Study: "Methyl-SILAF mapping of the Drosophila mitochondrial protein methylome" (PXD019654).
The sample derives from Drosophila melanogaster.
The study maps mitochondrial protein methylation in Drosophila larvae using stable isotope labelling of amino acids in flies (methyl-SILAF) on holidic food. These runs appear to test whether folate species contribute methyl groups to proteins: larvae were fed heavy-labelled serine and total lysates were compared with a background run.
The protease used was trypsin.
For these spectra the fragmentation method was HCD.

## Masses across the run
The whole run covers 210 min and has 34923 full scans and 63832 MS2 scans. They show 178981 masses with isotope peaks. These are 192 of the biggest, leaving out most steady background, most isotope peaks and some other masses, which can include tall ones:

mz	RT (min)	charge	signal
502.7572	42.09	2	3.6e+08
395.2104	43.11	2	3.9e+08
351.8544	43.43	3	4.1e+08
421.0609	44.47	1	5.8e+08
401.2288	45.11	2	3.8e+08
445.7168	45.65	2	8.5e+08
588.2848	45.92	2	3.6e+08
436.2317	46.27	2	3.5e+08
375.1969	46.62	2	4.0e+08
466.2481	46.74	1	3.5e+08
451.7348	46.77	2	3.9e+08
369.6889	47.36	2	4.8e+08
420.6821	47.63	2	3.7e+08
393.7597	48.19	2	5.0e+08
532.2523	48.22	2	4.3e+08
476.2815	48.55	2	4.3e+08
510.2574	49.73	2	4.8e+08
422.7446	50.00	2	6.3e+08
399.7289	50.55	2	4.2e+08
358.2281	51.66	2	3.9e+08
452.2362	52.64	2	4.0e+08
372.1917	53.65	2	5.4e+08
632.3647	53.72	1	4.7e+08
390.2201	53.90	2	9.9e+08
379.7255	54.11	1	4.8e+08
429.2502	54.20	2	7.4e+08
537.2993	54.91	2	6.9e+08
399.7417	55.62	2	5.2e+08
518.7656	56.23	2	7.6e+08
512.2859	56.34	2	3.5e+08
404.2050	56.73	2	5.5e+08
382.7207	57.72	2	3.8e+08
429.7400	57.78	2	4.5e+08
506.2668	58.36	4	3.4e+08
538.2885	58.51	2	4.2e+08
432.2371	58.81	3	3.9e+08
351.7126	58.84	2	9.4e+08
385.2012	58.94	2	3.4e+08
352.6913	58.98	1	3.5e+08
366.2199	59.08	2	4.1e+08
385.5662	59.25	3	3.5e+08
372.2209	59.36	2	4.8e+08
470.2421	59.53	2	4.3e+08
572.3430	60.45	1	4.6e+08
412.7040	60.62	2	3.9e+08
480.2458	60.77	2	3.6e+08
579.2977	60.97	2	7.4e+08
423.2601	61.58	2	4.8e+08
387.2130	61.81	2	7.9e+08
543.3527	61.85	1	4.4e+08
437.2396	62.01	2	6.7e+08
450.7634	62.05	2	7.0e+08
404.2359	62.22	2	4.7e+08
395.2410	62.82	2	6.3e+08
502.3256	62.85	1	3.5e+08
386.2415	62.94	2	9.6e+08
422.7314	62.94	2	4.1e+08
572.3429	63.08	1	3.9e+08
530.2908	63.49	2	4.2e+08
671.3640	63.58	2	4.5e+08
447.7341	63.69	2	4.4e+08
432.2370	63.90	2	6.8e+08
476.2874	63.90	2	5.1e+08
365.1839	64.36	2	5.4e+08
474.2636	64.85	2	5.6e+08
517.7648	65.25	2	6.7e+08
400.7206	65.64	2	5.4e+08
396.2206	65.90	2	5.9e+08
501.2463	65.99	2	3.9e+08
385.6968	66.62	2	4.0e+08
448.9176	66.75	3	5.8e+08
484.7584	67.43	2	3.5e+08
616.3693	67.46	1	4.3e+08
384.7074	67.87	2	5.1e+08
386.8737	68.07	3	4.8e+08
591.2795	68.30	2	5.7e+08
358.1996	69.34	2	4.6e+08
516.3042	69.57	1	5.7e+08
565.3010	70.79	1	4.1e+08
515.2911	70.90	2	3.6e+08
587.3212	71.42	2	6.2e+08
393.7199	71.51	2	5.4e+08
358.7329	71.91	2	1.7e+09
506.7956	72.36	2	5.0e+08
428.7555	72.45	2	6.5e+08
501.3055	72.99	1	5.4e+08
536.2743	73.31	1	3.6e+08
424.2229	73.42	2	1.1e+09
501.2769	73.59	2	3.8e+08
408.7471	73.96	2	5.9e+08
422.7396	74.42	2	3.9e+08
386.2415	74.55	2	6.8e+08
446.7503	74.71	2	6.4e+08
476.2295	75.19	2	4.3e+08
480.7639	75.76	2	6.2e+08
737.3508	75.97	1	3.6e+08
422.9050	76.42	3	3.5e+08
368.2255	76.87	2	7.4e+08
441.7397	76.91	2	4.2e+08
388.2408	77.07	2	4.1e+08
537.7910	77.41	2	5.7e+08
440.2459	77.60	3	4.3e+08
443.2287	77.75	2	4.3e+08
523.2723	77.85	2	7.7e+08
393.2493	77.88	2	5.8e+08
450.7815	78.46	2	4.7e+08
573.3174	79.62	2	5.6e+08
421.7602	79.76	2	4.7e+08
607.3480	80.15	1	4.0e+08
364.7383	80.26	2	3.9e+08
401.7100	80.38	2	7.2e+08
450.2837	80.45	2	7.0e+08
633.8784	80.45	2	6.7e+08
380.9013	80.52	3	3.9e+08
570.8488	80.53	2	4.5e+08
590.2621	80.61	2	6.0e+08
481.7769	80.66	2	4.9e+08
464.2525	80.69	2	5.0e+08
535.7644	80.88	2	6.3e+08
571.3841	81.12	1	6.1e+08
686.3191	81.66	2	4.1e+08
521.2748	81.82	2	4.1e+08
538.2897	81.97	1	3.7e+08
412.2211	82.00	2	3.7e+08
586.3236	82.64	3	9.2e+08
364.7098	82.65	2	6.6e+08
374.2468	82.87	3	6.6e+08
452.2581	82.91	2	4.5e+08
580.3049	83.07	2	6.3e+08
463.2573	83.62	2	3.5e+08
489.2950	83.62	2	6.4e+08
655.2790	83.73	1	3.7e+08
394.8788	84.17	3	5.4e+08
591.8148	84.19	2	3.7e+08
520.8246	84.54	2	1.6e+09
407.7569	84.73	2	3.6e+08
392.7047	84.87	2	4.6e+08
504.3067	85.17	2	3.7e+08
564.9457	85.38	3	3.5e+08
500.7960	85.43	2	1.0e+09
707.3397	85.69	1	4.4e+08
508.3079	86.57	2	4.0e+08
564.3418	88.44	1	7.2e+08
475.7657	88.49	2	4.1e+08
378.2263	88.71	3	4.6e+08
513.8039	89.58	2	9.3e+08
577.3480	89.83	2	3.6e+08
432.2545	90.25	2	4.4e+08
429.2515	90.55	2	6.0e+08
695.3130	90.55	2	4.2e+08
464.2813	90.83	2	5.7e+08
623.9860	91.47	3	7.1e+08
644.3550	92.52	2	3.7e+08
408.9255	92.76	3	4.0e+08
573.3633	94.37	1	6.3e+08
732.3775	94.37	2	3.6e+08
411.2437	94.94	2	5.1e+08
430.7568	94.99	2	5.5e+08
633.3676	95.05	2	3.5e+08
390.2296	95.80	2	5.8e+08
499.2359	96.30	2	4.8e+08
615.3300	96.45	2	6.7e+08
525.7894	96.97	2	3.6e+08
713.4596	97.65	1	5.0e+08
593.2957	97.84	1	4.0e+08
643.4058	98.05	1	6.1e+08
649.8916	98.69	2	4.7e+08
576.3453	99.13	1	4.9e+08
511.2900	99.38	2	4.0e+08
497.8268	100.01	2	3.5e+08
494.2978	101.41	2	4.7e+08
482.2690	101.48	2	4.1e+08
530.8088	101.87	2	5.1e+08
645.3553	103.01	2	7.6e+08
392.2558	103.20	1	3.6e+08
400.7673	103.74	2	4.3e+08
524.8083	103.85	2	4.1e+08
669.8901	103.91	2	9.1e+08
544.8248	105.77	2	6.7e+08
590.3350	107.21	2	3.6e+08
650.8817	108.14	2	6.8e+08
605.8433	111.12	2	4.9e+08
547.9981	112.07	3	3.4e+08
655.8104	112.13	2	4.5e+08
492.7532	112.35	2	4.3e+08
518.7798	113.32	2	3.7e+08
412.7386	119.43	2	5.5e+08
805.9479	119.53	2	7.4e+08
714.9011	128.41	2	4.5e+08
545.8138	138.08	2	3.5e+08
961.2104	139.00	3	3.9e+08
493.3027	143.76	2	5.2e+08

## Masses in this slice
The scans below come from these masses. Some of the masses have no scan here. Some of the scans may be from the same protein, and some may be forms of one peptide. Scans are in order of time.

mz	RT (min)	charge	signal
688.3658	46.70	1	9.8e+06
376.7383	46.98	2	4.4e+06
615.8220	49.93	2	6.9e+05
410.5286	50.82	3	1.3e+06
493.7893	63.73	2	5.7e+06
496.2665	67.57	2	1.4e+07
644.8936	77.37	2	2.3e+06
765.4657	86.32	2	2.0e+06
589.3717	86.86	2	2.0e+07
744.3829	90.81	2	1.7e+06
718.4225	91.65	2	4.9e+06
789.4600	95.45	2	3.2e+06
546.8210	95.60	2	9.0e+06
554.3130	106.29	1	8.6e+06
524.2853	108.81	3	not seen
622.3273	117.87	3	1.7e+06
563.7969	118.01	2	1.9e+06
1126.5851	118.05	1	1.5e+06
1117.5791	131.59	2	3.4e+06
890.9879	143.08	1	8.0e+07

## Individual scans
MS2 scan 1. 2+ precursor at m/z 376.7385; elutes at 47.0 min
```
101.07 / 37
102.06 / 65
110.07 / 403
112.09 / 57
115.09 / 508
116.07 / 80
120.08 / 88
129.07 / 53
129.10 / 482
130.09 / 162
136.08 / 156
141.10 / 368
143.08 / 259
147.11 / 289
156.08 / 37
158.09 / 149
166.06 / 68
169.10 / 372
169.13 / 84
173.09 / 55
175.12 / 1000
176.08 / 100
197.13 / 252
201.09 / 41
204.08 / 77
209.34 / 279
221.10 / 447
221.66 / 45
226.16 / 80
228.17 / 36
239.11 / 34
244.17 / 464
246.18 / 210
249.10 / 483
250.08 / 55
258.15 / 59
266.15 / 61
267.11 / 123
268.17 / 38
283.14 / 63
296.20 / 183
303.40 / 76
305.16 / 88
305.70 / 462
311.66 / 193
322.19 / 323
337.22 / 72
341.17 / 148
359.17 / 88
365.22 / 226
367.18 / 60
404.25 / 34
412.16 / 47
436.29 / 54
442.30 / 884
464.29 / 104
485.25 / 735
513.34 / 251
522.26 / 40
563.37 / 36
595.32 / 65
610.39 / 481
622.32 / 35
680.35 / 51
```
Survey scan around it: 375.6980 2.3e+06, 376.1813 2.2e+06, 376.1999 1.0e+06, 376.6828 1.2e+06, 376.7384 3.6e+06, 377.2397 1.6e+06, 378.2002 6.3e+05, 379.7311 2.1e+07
Sequence: AAPAPVVK, 98%
Identified fragments: 115.09 (a2), 129.10 (y1-H2O), 130.09 (y1-NH3), 143.08 (b2), 147.11 (y1), 221.66 (y4++), 228.17 (y2-H2O), 246.18 (y2), 266.15 (int(PAP)), 268.17 (int(APV)), 296.20 (int(PVV)), 305.70 (y6++), 365.22 (int(PAPV)), 442.30 (y4), 464.29 (int(PAPVV)), 513.34 (y5), 610.39 (y6)

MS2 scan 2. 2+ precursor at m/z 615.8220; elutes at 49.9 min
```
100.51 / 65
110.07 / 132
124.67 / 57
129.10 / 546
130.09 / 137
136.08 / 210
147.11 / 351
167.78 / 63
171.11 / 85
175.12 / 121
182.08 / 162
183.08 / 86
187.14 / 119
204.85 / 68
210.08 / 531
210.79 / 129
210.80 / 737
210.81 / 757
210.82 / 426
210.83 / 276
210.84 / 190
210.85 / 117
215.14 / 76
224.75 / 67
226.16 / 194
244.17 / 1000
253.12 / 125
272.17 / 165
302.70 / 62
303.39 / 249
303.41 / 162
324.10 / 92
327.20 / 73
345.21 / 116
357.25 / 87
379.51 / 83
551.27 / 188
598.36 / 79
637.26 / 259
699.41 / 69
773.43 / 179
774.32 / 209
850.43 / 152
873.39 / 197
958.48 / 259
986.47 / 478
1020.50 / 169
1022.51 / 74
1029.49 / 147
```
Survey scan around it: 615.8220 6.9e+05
Sequence: YRDSDHVLPK via the M+1 peak, 99%
Identified fragments: 110.07 (imm(H)), 129.10 (y1-H2O), 130.09 (y1-NH3), 136.08 (imm(Y)), 147.11 (y1), 226.16 (y2-H2O), 244.17 (y2), 357.25 (y3), 637.26 (b5), 774.32 (b6), 873.39 (b7), 958.48 (a8), 986.47 (b8)

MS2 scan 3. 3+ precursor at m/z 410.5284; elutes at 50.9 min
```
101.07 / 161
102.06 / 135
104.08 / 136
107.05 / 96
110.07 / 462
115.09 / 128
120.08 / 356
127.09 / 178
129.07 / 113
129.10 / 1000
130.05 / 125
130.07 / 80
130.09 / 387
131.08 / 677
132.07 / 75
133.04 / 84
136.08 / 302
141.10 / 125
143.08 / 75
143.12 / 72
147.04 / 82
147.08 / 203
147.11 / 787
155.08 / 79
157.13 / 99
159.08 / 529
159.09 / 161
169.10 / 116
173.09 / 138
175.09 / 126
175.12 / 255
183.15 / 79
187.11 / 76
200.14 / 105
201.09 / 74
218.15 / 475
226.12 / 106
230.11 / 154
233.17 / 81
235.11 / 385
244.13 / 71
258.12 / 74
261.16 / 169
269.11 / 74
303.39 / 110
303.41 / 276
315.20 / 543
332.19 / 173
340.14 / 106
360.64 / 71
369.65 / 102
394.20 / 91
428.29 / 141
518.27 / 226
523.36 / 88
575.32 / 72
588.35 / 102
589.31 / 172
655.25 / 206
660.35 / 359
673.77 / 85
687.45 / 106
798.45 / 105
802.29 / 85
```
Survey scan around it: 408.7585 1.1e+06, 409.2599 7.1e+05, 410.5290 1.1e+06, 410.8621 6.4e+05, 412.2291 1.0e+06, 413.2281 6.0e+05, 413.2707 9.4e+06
Sequence: AMHEGEM[Oxidation]LPAK, 99%
Identified fragments: 102.06 (imm(E)), 110.07 (imm(H)), 129.10 (y1-H2O), 130.09 (y1-NH3), 147.11 (y1), 175.09 (a2), 200.14 (y2-H2O), 218.15 (y2), 315.20 (y3), 340.14 (b3), 428.29 (y4), 575.32 (y5), 655.25 (b6), 802.29 (b7)
Further peaks fit a co-eluting peptide: SAAAWANK/2 at m/z 409.71, with 159.08 (b2), 230.11 (b3), 261.16 (y2), 332.19 (y3), 518.27 (y4), 589.31 (y5), 660.35 (y6)

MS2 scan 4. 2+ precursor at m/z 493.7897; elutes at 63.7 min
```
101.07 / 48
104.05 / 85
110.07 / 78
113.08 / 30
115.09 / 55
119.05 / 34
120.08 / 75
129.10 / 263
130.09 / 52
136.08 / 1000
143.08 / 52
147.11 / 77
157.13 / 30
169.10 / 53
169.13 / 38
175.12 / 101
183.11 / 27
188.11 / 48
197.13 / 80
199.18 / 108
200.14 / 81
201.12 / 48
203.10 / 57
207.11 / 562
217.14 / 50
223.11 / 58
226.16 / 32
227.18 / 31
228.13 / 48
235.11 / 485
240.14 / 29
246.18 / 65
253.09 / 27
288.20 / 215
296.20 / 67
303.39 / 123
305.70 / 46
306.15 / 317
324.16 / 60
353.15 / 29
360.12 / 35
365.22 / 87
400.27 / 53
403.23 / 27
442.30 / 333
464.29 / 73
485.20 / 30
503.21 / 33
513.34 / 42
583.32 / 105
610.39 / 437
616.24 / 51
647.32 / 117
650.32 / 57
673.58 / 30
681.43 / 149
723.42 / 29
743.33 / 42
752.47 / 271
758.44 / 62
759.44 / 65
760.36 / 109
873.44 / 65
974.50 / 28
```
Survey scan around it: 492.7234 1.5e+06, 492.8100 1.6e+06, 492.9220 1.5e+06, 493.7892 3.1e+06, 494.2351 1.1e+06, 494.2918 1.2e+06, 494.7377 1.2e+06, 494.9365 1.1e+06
Against scan 1, the neutral mass is about 234.10 Da heavier. The peaks in common include scan 1's y1, y2, y4, y5, y6 and y6++.
Sequence: AYAAPAPVVK, 99%
Identified fragments: 115.09 (int(AA-CO)), 129.10 (y1-H2O), 130.09 (y1-NH3), 136.08 (imm(Y)), 143.08 (int(AA)), 147.11 (y1), 169.10 (int(AP)), 169.13 (int(PV-CO)), 197.13 (int(PV)), 207.11 (a2), 235.11 (b2), 240.14 (int(AAP)), 246.18 (y2), 296.20 (int(PVV)), 305.70 (y6++), 306.15 (b3), 365.22 (int(PAPV)), 442.30 (y4), 464.29 (int(PAPVV)), 513.34 (y5), 610.39 (y6), 681.43 (y7), 752.47 (y8)

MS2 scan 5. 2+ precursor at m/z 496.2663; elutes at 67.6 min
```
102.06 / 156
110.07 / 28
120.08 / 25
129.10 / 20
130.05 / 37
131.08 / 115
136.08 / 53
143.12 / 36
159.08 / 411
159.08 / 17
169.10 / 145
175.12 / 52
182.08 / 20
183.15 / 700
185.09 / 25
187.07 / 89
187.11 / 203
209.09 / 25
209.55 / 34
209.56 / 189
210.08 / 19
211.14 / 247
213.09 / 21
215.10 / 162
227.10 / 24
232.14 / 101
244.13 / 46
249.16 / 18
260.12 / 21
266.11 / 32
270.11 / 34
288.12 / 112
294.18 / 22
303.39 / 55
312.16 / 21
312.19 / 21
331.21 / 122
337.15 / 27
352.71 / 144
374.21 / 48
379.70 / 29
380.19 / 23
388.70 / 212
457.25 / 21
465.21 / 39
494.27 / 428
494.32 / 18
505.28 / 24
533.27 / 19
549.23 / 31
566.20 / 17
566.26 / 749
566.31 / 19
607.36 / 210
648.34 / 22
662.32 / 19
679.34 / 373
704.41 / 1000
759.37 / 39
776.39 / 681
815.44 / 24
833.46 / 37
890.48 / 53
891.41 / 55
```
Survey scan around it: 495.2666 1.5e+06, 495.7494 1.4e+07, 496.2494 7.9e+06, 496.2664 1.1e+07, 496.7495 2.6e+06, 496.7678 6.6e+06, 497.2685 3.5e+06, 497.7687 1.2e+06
Sequence: TGEPLYVGR, 99%
Identified fragments: 102.06 (imm(E)), 131.08 (a2), 136.08 (imm(Y)), 159.08 (b2), 175.12 (y1), 232.14 (y2), 260.12 (a3), 270.11 (b3-H2O), 288.12 (b3), 331.21 (y3), 352.71 (y6++), 374.21 (int(PLY)), 494.27 (y4), 607.36 (y5), 704.41 (y6), 815.44 (y7-H2O), 833.46 (y7), 890.48 (y8)

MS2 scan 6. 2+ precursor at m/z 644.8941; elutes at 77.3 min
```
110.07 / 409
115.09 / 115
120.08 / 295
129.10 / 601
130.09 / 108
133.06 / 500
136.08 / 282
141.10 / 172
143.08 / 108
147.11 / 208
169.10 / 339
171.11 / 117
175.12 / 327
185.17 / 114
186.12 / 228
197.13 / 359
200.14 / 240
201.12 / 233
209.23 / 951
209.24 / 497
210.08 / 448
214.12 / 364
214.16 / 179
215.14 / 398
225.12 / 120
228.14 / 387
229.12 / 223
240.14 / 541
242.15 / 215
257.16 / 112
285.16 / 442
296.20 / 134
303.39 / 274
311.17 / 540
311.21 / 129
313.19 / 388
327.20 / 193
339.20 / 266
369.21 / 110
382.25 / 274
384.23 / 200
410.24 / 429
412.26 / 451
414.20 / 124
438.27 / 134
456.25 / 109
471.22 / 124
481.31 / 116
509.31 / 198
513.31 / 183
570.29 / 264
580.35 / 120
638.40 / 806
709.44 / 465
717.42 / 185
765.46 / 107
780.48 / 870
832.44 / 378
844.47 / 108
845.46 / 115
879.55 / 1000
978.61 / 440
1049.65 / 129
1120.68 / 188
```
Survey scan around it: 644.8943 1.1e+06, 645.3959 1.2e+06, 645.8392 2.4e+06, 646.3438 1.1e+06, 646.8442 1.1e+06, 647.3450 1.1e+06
Sequence: APAAVVAAPAPVVR, 99%
Identified fragments: 141.10 (a2), 169.10 (b2), 175.12 (y1), 240.14 (b3), 242.15 (int(AAV)), 257.16 (y2-NH3), 296.20 (int(PVV)), 311.17 (b4), 339.20 (int(PAAV)), 382.25 (a5), 410.24 (b5), 438.27 (int(PAAVV)), 481.31 (a6), 509.31 (b6), 580.35 (b7), 638.40 (y6), 709.44 (y7), 780.48 (y8), 879.55 (y9), 978.61 (y10), 1049.65 (y11), 1120.68 (y12)

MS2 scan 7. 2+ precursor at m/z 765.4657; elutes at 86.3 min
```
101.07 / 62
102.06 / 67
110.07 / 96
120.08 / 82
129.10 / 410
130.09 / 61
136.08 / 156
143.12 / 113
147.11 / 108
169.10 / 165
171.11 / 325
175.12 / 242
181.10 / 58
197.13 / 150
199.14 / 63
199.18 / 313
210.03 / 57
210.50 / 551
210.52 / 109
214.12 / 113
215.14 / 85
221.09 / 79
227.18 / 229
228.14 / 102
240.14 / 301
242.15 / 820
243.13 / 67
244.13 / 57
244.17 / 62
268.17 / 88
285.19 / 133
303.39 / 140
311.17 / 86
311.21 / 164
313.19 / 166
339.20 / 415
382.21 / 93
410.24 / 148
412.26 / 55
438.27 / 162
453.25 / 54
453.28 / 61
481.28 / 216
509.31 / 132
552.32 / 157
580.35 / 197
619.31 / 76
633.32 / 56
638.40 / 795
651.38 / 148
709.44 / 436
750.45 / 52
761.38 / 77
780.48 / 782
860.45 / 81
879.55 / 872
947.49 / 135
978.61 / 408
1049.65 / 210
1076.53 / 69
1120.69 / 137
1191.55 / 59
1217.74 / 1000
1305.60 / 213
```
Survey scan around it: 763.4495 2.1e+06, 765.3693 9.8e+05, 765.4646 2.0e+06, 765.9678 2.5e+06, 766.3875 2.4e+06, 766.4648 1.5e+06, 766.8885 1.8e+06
Compared with scan 6, the neutral mass is about 241.14 Da heavier. The peaks in common include scan 6's y1, y6, y7, y8, y9, y10, y11 and y12. Moved by the same mass: scan 6's b2 to 410.24 (b5 here), b3 to 481.28 (b6 here), b4 to 552.32 (b7 here), b5 to 651.38 (b8 here), b6 to 750.45 (b9 here).
Sequence: VAAAPAAVVAAPAPVVR, 99%
Identified fragments: 143.12 (a2), 169.10 (int(AP)), 171.11 (b2), 175.12 (y1), 197.13 (int(PV)), 199.14 (int(VV)), 214.12 (int(AAA)), 240.14 (int(AAP)), 242.15 (b3), 268.17 (int(APV)), 285.19 (a4), 311.17 (int(AAAP)), 313.19 (b4), 339.20 (int(PAAV)), 410.24 (b5), 438.27 (int(PAAVV)), 453.28 (y4-NH3), 481.28 (b6), 509.31 (int(PAAVVA)), 552.32 (b7), 638.40 (y6), 651.38 (b8), 709.44 (y7), 750.45 (b9), 780.48 (y8), 879.55 (y9), 978.61 (y10), 1049.65 (y11), 1120.69 (y12), 1217.74 (y13)

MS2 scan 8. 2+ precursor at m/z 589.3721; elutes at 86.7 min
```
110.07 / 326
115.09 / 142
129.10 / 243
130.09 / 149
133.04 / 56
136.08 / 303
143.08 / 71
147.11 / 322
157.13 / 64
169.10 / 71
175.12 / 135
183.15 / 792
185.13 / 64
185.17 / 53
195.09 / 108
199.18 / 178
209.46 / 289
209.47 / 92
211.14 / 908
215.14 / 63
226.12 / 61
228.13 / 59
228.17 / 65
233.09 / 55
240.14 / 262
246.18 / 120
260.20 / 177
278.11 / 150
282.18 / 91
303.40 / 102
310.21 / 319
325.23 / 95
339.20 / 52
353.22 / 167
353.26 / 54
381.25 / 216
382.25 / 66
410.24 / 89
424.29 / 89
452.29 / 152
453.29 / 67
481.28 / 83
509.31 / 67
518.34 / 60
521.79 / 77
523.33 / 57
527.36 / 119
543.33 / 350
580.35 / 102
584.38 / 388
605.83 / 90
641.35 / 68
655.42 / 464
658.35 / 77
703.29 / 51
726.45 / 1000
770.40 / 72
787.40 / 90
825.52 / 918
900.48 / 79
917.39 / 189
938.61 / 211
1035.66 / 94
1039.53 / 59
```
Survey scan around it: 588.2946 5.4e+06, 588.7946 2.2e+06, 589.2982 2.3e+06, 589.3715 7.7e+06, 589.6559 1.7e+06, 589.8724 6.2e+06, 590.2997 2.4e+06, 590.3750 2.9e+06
Sequence: AAPLVAAGPAIVK, 99%
Identified fragments: 115.09 (a2), 129.10 (y1-H2O), 130.09 (y1-NH3), 143.08 (b2), 147.11 (y1), 157.13 (int(AI-CO)), 169.10 (int(AP)), 183.15 (int(PL-CO)), 185.13 (int(AI)), 211.14 (int(PL)), 226.12 (int(AGP)), 228.17 (y2-H2O), 240.14 (b3), 246.18 (y2), 282.18 (int(APL)), 310.21 (int(PLV)), 325.23 (a4), 339.20 (int(GPAI)), 353.22 (b4), 381.25 (int(APLV)), 424.29 (a5), 452.29 (b5), 509.31 (int(PLVAAG)), 518.34 (y11++), 523.33 (b6), 527.36 (y5), 584.38 (y6), 655.42 (y7), 726.45 (y8), 825.52 (y9), 938.61 (y10), 1035.66 (y11)

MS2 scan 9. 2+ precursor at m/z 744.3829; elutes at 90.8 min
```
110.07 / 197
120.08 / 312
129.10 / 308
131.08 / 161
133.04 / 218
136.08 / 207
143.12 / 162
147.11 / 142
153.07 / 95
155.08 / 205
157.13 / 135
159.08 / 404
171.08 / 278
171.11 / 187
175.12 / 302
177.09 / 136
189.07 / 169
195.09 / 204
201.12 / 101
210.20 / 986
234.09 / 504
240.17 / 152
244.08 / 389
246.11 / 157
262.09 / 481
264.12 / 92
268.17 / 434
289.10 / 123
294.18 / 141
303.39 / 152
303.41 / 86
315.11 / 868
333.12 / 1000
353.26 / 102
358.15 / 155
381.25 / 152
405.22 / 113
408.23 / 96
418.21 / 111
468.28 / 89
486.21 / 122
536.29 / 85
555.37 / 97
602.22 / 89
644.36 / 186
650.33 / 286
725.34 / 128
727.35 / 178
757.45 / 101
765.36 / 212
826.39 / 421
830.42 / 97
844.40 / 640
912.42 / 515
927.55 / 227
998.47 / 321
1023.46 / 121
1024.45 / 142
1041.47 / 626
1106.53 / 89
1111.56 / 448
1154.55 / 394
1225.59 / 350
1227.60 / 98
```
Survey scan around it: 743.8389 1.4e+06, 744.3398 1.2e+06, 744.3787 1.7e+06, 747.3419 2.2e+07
Sequence: GHYQGSLTPGLISAS, 99%
Identified fragments: 110.07 (imm(H)), 136.08 (imm(Y)), 159.08 (y2-H2O), 177.09 (y2), 195.09 (b2), 246.11 (y3-H2O), 264.12 (y3), 268.17 (int(PGL)), 358.15 (b3), 381.25 (int(PGLI)), 468.28 (int(PGLIS)), 486.21 (b4), 644.36 (y7), 725.34 (b7-H2O), 826.39 (b8-H2O), 844.40 (b8), 998.47 (b10), 1111.56 (b11)

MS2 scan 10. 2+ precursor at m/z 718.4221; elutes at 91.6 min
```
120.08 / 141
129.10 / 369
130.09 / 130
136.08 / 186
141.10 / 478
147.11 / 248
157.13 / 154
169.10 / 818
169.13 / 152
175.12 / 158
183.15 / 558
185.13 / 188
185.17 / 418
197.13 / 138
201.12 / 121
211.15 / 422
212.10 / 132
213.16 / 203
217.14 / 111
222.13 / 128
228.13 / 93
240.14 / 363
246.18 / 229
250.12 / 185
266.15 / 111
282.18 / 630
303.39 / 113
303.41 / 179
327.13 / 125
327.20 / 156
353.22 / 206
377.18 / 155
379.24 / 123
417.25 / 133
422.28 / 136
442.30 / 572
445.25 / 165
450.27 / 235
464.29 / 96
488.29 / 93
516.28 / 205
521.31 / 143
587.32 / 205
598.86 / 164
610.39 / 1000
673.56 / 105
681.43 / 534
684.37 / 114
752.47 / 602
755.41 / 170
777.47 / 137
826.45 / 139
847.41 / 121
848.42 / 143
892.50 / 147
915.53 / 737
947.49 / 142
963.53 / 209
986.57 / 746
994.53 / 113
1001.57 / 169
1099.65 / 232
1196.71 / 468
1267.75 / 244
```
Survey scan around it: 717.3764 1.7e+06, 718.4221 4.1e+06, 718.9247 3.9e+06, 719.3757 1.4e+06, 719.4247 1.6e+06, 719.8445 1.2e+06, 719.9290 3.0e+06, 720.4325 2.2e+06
Relative to scan 4, this peptide measures about 449.26 Da heavier. The peaks in common include scan 4's y1, y2, y4, y6, y7 and y8. Shifted by that mass: scan 4's b2 to 684.37 (b7 here), b3 to 755.41 (b8 here).
Sequence: APAPLAYAAPAPVVK, 99%
Identified fragments: 129.10 (y1-H2O), 130.09 (y1-NH3), 136.08 (imm(Y)), 141.10 (a2), 147.11 (y1), 157.13 (int(LA-CO)), 169.10 (b2), 169.13 (int(PV-CO)), 183.15 (int(PL-CO)), 185.13 (int(LA)), 197.13 (int(PV)), 211.15 (int(PL)), 222.13 (b3-H2O), 240.14 (b3), 246.18 (y2), 266.15 (int(PAP)), 282.18 (int(APL)), 353.22 (int(APLA)), 377.18 (int(AYAA)), 379.24 (int(PAPL)), 422.28 (a5), 442.30 (y4), 445.25 (int(PLAY)), 450.27 (b5), 464.29 (int(PAPVV)), 516.28 (int(PLAYA)), 521.31 (b6), 587.32 (int(PLAYAA)), 598.86 (y12++), 610.39 (y6), 681.43 (y7), 684.37 (b7), 752.47 (y8), 755.41 (b8), 826.45 (b9), 915.53 (y9), 986.57 (y10), 994.53 (b11), 1099.65 (y11), 1196.71 (y12), 1267.75 (y13)

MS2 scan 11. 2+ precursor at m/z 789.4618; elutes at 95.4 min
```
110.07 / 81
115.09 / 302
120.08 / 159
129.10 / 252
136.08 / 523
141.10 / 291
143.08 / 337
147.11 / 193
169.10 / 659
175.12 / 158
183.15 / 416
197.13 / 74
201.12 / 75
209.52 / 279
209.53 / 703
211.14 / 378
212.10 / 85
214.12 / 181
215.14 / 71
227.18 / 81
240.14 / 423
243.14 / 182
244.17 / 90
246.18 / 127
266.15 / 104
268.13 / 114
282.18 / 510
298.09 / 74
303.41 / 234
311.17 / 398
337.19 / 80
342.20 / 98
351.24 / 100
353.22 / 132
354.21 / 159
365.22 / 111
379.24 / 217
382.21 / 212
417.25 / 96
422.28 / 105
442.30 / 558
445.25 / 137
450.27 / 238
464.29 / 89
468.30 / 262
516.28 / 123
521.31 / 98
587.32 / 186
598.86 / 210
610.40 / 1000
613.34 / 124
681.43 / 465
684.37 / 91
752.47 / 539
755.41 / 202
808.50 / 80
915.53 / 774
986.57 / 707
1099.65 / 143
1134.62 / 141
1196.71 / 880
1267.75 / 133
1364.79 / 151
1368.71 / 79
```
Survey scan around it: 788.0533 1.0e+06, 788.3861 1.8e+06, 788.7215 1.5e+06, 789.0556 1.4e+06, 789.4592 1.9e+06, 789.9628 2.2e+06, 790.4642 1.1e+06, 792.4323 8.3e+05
Relative to scan 10, the neutral mass is about 142.08 Da heavier. The peaks in common include that scan's y7, y8, y9, y10, y11, y12, y12++ and y13. Moved by the same mass: that scan's b2 to 311.17 (b4 here), b3 to 382.21 (b5 here).
Sequence: AAAPAPLAYAAPAPVVK, 99%
Identified fragments: 115.09 (a2), 129.10 (y1-H2O), 136.08 (imm(Y)), 141.10 (int(AP-CO)), 143.08 (b2), 147.11 (y1), 169.10 (int(AP)), 183.15 (int(PL-CO)), 197.13 (int(PV)), 211.14 (int(PL)), 214.12 (b3), 240.14 (int(AAP)), 246.18 (y2), 266.15 (int(PAP)), 282.18 (int(APL)), 311.17 (b4), 337.19 (int(APAP)), 353.22 (int(APLA)), 354.21 (a5), 365.22 (int(PAPV)), 379.24 (int(PAPL)), 382.21 (b5), 442.30 (y4), 445.25 (int(PLAY)), 450.27 (int(PAPLA)), 464.29 (int(PAPVV)), 516.28 (int(PLAYA)), 587.32 (int(PLAYAA)), 598.86 (y12++), 610.40 (y6), 613.34 (int(PAPLAY)), 681.43 (y7), 752.47 (y8), 915.53 (y9), 986.57 (y10), 1099.65 (y11), 1196.71 (y12), 1267.75 (y13), 1364.79 (y14)

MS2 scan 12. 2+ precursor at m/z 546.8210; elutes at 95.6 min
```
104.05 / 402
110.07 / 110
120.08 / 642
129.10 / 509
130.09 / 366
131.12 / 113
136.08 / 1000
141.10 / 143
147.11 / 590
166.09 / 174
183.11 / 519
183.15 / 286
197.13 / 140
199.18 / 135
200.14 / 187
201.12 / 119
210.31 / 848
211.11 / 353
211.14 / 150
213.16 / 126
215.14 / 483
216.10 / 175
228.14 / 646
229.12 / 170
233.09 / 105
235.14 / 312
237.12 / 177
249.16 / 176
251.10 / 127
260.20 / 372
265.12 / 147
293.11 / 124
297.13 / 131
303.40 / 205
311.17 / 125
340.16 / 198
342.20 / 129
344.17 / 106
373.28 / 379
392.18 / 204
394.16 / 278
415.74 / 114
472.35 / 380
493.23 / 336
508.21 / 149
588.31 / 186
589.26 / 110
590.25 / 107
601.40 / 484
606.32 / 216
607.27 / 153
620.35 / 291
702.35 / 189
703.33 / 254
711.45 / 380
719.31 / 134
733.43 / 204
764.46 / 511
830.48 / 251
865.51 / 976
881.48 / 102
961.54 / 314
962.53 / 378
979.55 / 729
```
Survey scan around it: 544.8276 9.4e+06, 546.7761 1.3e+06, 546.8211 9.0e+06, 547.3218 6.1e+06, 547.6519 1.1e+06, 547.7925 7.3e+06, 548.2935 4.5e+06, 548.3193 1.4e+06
Sequence: INTYEVLIK, 99%
Identified fragments: 129.10 (y1-H2O), 130.09 (y1-NH3), 136.08 (imm(Y)), 147.11 (y1), 200.14 (a2), 201.12 (int(EV-CO)), 211.11 (b2-NH3), 213.16 (int(VL)), 216.10 (int(NT)), 228.14 (b2), 229.12 (int(EV)), 237.12 (int(TY-CO)), 260.20 (y2), 265.12 (int(TY)), 293.11 (int(YE)), 311.17 (b3-H2O), 342.20 (int(EVL)), 373.28 (y3), 392.18 (int(YEV)), 394.16 (int(TYE)), 472.35 (y4), 493.23 (int(TYEV)), 508.21 (int(NTYE)), 601.40 (y5), 702.35 (b6-H2O), 703.33 (b6-NH3), 764.46 (y6), 865.51 (y7), 961.54 (y8-H2O), 962.53 (y8-NH3), 979.55 (y8)

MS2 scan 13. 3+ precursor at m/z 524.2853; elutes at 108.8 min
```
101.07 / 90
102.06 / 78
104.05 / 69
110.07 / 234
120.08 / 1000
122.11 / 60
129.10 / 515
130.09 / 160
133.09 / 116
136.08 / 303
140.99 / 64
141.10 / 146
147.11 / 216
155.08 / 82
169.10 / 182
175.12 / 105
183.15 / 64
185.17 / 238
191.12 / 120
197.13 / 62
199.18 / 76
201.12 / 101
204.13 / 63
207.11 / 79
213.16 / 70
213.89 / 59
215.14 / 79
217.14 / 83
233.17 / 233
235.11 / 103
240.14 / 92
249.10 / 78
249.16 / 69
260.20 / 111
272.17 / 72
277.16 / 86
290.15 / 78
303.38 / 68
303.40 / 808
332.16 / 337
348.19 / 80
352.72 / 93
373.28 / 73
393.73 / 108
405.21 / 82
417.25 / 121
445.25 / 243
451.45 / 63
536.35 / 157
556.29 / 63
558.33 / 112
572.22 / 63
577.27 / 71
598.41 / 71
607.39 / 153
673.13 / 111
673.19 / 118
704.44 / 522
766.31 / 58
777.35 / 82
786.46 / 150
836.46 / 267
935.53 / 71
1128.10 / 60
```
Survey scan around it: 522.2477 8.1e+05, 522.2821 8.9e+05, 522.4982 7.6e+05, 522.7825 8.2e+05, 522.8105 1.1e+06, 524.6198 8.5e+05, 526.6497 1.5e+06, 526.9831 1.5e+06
Sequence: AFKEFDGAPAYLLK via the M+1 peak, 90%
Identified fragments: 102.06 (imm(E)), 120.08 (imm(F)), 129.10 (y1-H2O), 130.09 (y1-NH3), 136.08 (imm(Y)), 147.11 (y1), 191.12 (a2), 240.14 (int(APA)), 260.20 (y2), 332.16 (int(PAY)), 348.19 (int(AYL)), 352.72 (y6++), 373.28 (y3), 405.21 (int(FKE)), 445.25 (int(PAYL)), 536.35 (y4), 558.33 (int(PAYLL)), 607.39 (y5), 704.44 (y6), 777.35 (b7-H2O)

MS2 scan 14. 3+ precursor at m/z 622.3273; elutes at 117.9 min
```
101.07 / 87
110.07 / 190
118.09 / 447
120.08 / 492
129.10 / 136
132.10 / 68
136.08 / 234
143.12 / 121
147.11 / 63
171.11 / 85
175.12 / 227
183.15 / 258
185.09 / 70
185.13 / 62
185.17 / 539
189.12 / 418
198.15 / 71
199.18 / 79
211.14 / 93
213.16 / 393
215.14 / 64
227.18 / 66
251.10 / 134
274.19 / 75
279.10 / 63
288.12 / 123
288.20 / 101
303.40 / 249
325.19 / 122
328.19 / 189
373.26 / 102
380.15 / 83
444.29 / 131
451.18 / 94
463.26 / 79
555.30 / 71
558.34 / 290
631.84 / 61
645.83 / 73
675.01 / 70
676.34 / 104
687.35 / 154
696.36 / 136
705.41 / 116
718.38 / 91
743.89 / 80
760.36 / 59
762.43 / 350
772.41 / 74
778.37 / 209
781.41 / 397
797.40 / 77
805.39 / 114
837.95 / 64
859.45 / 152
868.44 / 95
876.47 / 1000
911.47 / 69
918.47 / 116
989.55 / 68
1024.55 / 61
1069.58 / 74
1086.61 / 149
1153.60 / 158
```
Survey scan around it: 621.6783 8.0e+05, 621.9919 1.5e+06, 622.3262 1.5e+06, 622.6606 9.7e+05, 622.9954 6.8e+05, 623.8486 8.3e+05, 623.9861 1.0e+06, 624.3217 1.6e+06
Sequence: IVDYTADPINGFNAVVR via the M+1 peak, 99%
Identified fragments: 120.08 (imm(F)), 136.08 (imm(Y)), 143.12 (int(AV-CO)), 171.11 (int(AV)), 175.12 (y1), 183.15 (int(PI-CO)), 185.17 (a2), 211.14 (int(PI)), 213.16 (b2), 251.10 (int(DY-CO)), 274.19 (y2), 279.10 (int(DY)), 288.12 (int(TAD)), 325.19 (int(PIN)), 328.19 (b3), 373.26 (y3), 380.15 (int(DYT)), 444.29 (y4), 451.18 (int(DYTA)), 558.34 (y5), 705.41 (y6), 760.36 (b7-H2O), 762.43 (y7), 778.37 (b7), 859.45 (y8-NH3), 876.47 (y8), 989.55 (y9), 1069.58 (y10-NH3), 1086.61 (y10)

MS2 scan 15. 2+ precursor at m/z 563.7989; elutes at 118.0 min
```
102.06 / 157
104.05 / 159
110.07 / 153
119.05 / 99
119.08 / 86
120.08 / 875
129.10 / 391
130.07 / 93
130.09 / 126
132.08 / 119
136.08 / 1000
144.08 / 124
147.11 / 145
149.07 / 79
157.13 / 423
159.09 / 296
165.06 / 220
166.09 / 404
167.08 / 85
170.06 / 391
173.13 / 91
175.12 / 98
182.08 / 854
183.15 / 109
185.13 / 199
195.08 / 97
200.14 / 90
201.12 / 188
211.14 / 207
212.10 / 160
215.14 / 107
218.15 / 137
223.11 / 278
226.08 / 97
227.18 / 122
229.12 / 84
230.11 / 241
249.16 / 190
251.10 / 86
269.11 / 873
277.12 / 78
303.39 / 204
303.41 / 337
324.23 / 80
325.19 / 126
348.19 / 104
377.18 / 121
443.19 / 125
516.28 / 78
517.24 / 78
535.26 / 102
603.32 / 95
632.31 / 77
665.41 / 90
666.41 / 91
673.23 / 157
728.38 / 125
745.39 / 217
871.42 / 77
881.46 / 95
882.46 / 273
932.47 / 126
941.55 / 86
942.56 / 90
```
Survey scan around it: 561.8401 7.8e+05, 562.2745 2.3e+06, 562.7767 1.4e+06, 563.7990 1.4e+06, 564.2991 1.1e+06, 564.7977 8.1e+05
Sequence: TQFASPLISY, 90%
Identified fragments: 120.08 (imm(F)), 136.08 (imm(Y)), 182.08 (y1), 212.10 (b2-H2O), 230.11 (b2), 251.10 (y2-H2O), 269.11 (y2), 324.23 (int(PLI)), 377.18 (b3), 517.24 (b5-H2O), 535.26 (b5), 632.31 (b6), 745.39 (b7)

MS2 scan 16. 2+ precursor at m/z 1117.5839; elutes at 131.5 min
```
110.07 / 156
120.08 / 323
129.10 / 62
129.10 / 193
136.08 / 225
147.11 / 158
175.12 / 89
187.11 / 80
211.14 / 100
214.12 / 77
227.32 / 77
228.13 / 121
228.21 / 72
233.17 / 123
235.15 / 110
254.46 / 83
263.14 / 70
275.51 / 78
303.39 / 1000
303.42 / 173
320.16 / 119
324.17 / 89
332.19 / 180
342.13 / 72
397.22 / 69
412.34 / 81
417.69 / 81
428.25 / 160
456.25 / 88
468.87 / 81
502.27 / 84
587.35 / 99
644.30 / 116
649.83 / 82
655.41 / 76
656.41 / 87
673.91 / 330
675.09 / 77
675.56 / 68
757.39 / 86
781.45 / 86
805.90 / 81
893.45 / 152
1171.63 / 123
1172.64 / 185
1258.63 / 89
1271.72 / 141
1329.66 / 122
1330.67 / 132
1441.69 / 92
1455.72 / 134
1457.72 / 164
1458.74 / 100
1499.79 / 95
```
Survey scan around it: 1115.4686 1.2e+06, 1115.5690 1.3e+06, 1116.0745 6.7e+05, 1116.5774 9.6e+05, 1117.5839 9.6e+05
Sequence: no reliable match

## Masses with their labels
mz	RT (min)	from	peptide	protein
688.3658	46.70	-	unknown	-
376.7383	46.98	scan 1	AAPAPVVK	Ccp84Ag
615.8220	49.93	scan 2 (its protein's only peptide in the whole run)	YRDSDHVLPK via the M+1 peak	LD45607p (Q7KTG0) (rests on one peptide)
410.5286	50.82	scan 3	AMHEGEM[Oxidation]LPAK	IP19903p (C6SV36)
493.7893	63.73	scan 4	AYAAPAPVVK	Ccp84Ag
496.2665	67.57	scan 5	TGEPLYVGR	IP19903p (C6SV36)
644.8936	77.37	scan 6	APAAVVAAPAPVVR	Ccp84Ag
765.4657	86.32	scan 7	VAAAPAAVVAAPAPVVR	Ccp84Ag
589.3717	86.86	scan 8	AAPLVAAGPAIVK	Ccp84Ag
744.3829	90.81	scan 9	GHYQGSLTPGLISAS	IP19903p (C6SV36)
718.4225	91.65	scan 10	APAPLAYAAPAPVVK	Ccp84Ag
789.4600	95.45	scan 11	AAAPAPLAYAAPAPVVK	Ccp84Ag
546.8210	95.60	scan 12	INTYEVLIK	IP19903p (C6SV36)
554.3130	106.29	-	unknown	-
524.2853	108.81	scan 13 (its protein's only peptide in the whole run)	AFKEFDGAPAYLLK via the M+1 peak	LD45607p (Q7KTG0) (rests on one peptide)
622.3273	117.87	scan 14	IVDYTADPINGFNAVVR via the M+1 peak	Ccp84Ag
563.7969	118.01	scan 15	TQFASPLISY	Ccp84Ag
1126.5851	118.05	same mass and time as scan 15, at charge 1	TQFASPLISY	Ccp84Ag
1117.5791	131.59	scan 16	unknown	-
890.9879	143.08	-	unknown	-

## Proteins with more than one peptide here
- Scans 1, 4, 6, 7, 8, 10, 11, 14 and 15: 9 peptides of RE04513p (Ccp84Ag, Q8MRD2). These scans cover residues 98-114, 122-138 and 165-204 of its 206 residues.
- Scans 2 and 13: 2 peptides of LD45607p (CG31879, Q7KTG0). These scans cover residues 52-61 and 438-451 of its 570 residues.
- Scans 3, 5, 9 and 12: 4 peptides of IP19903p (CG3884-RB, C6SV36). These scans cover residues 108-116, 146-154, 189-199 and 259-273 of its 297 residues.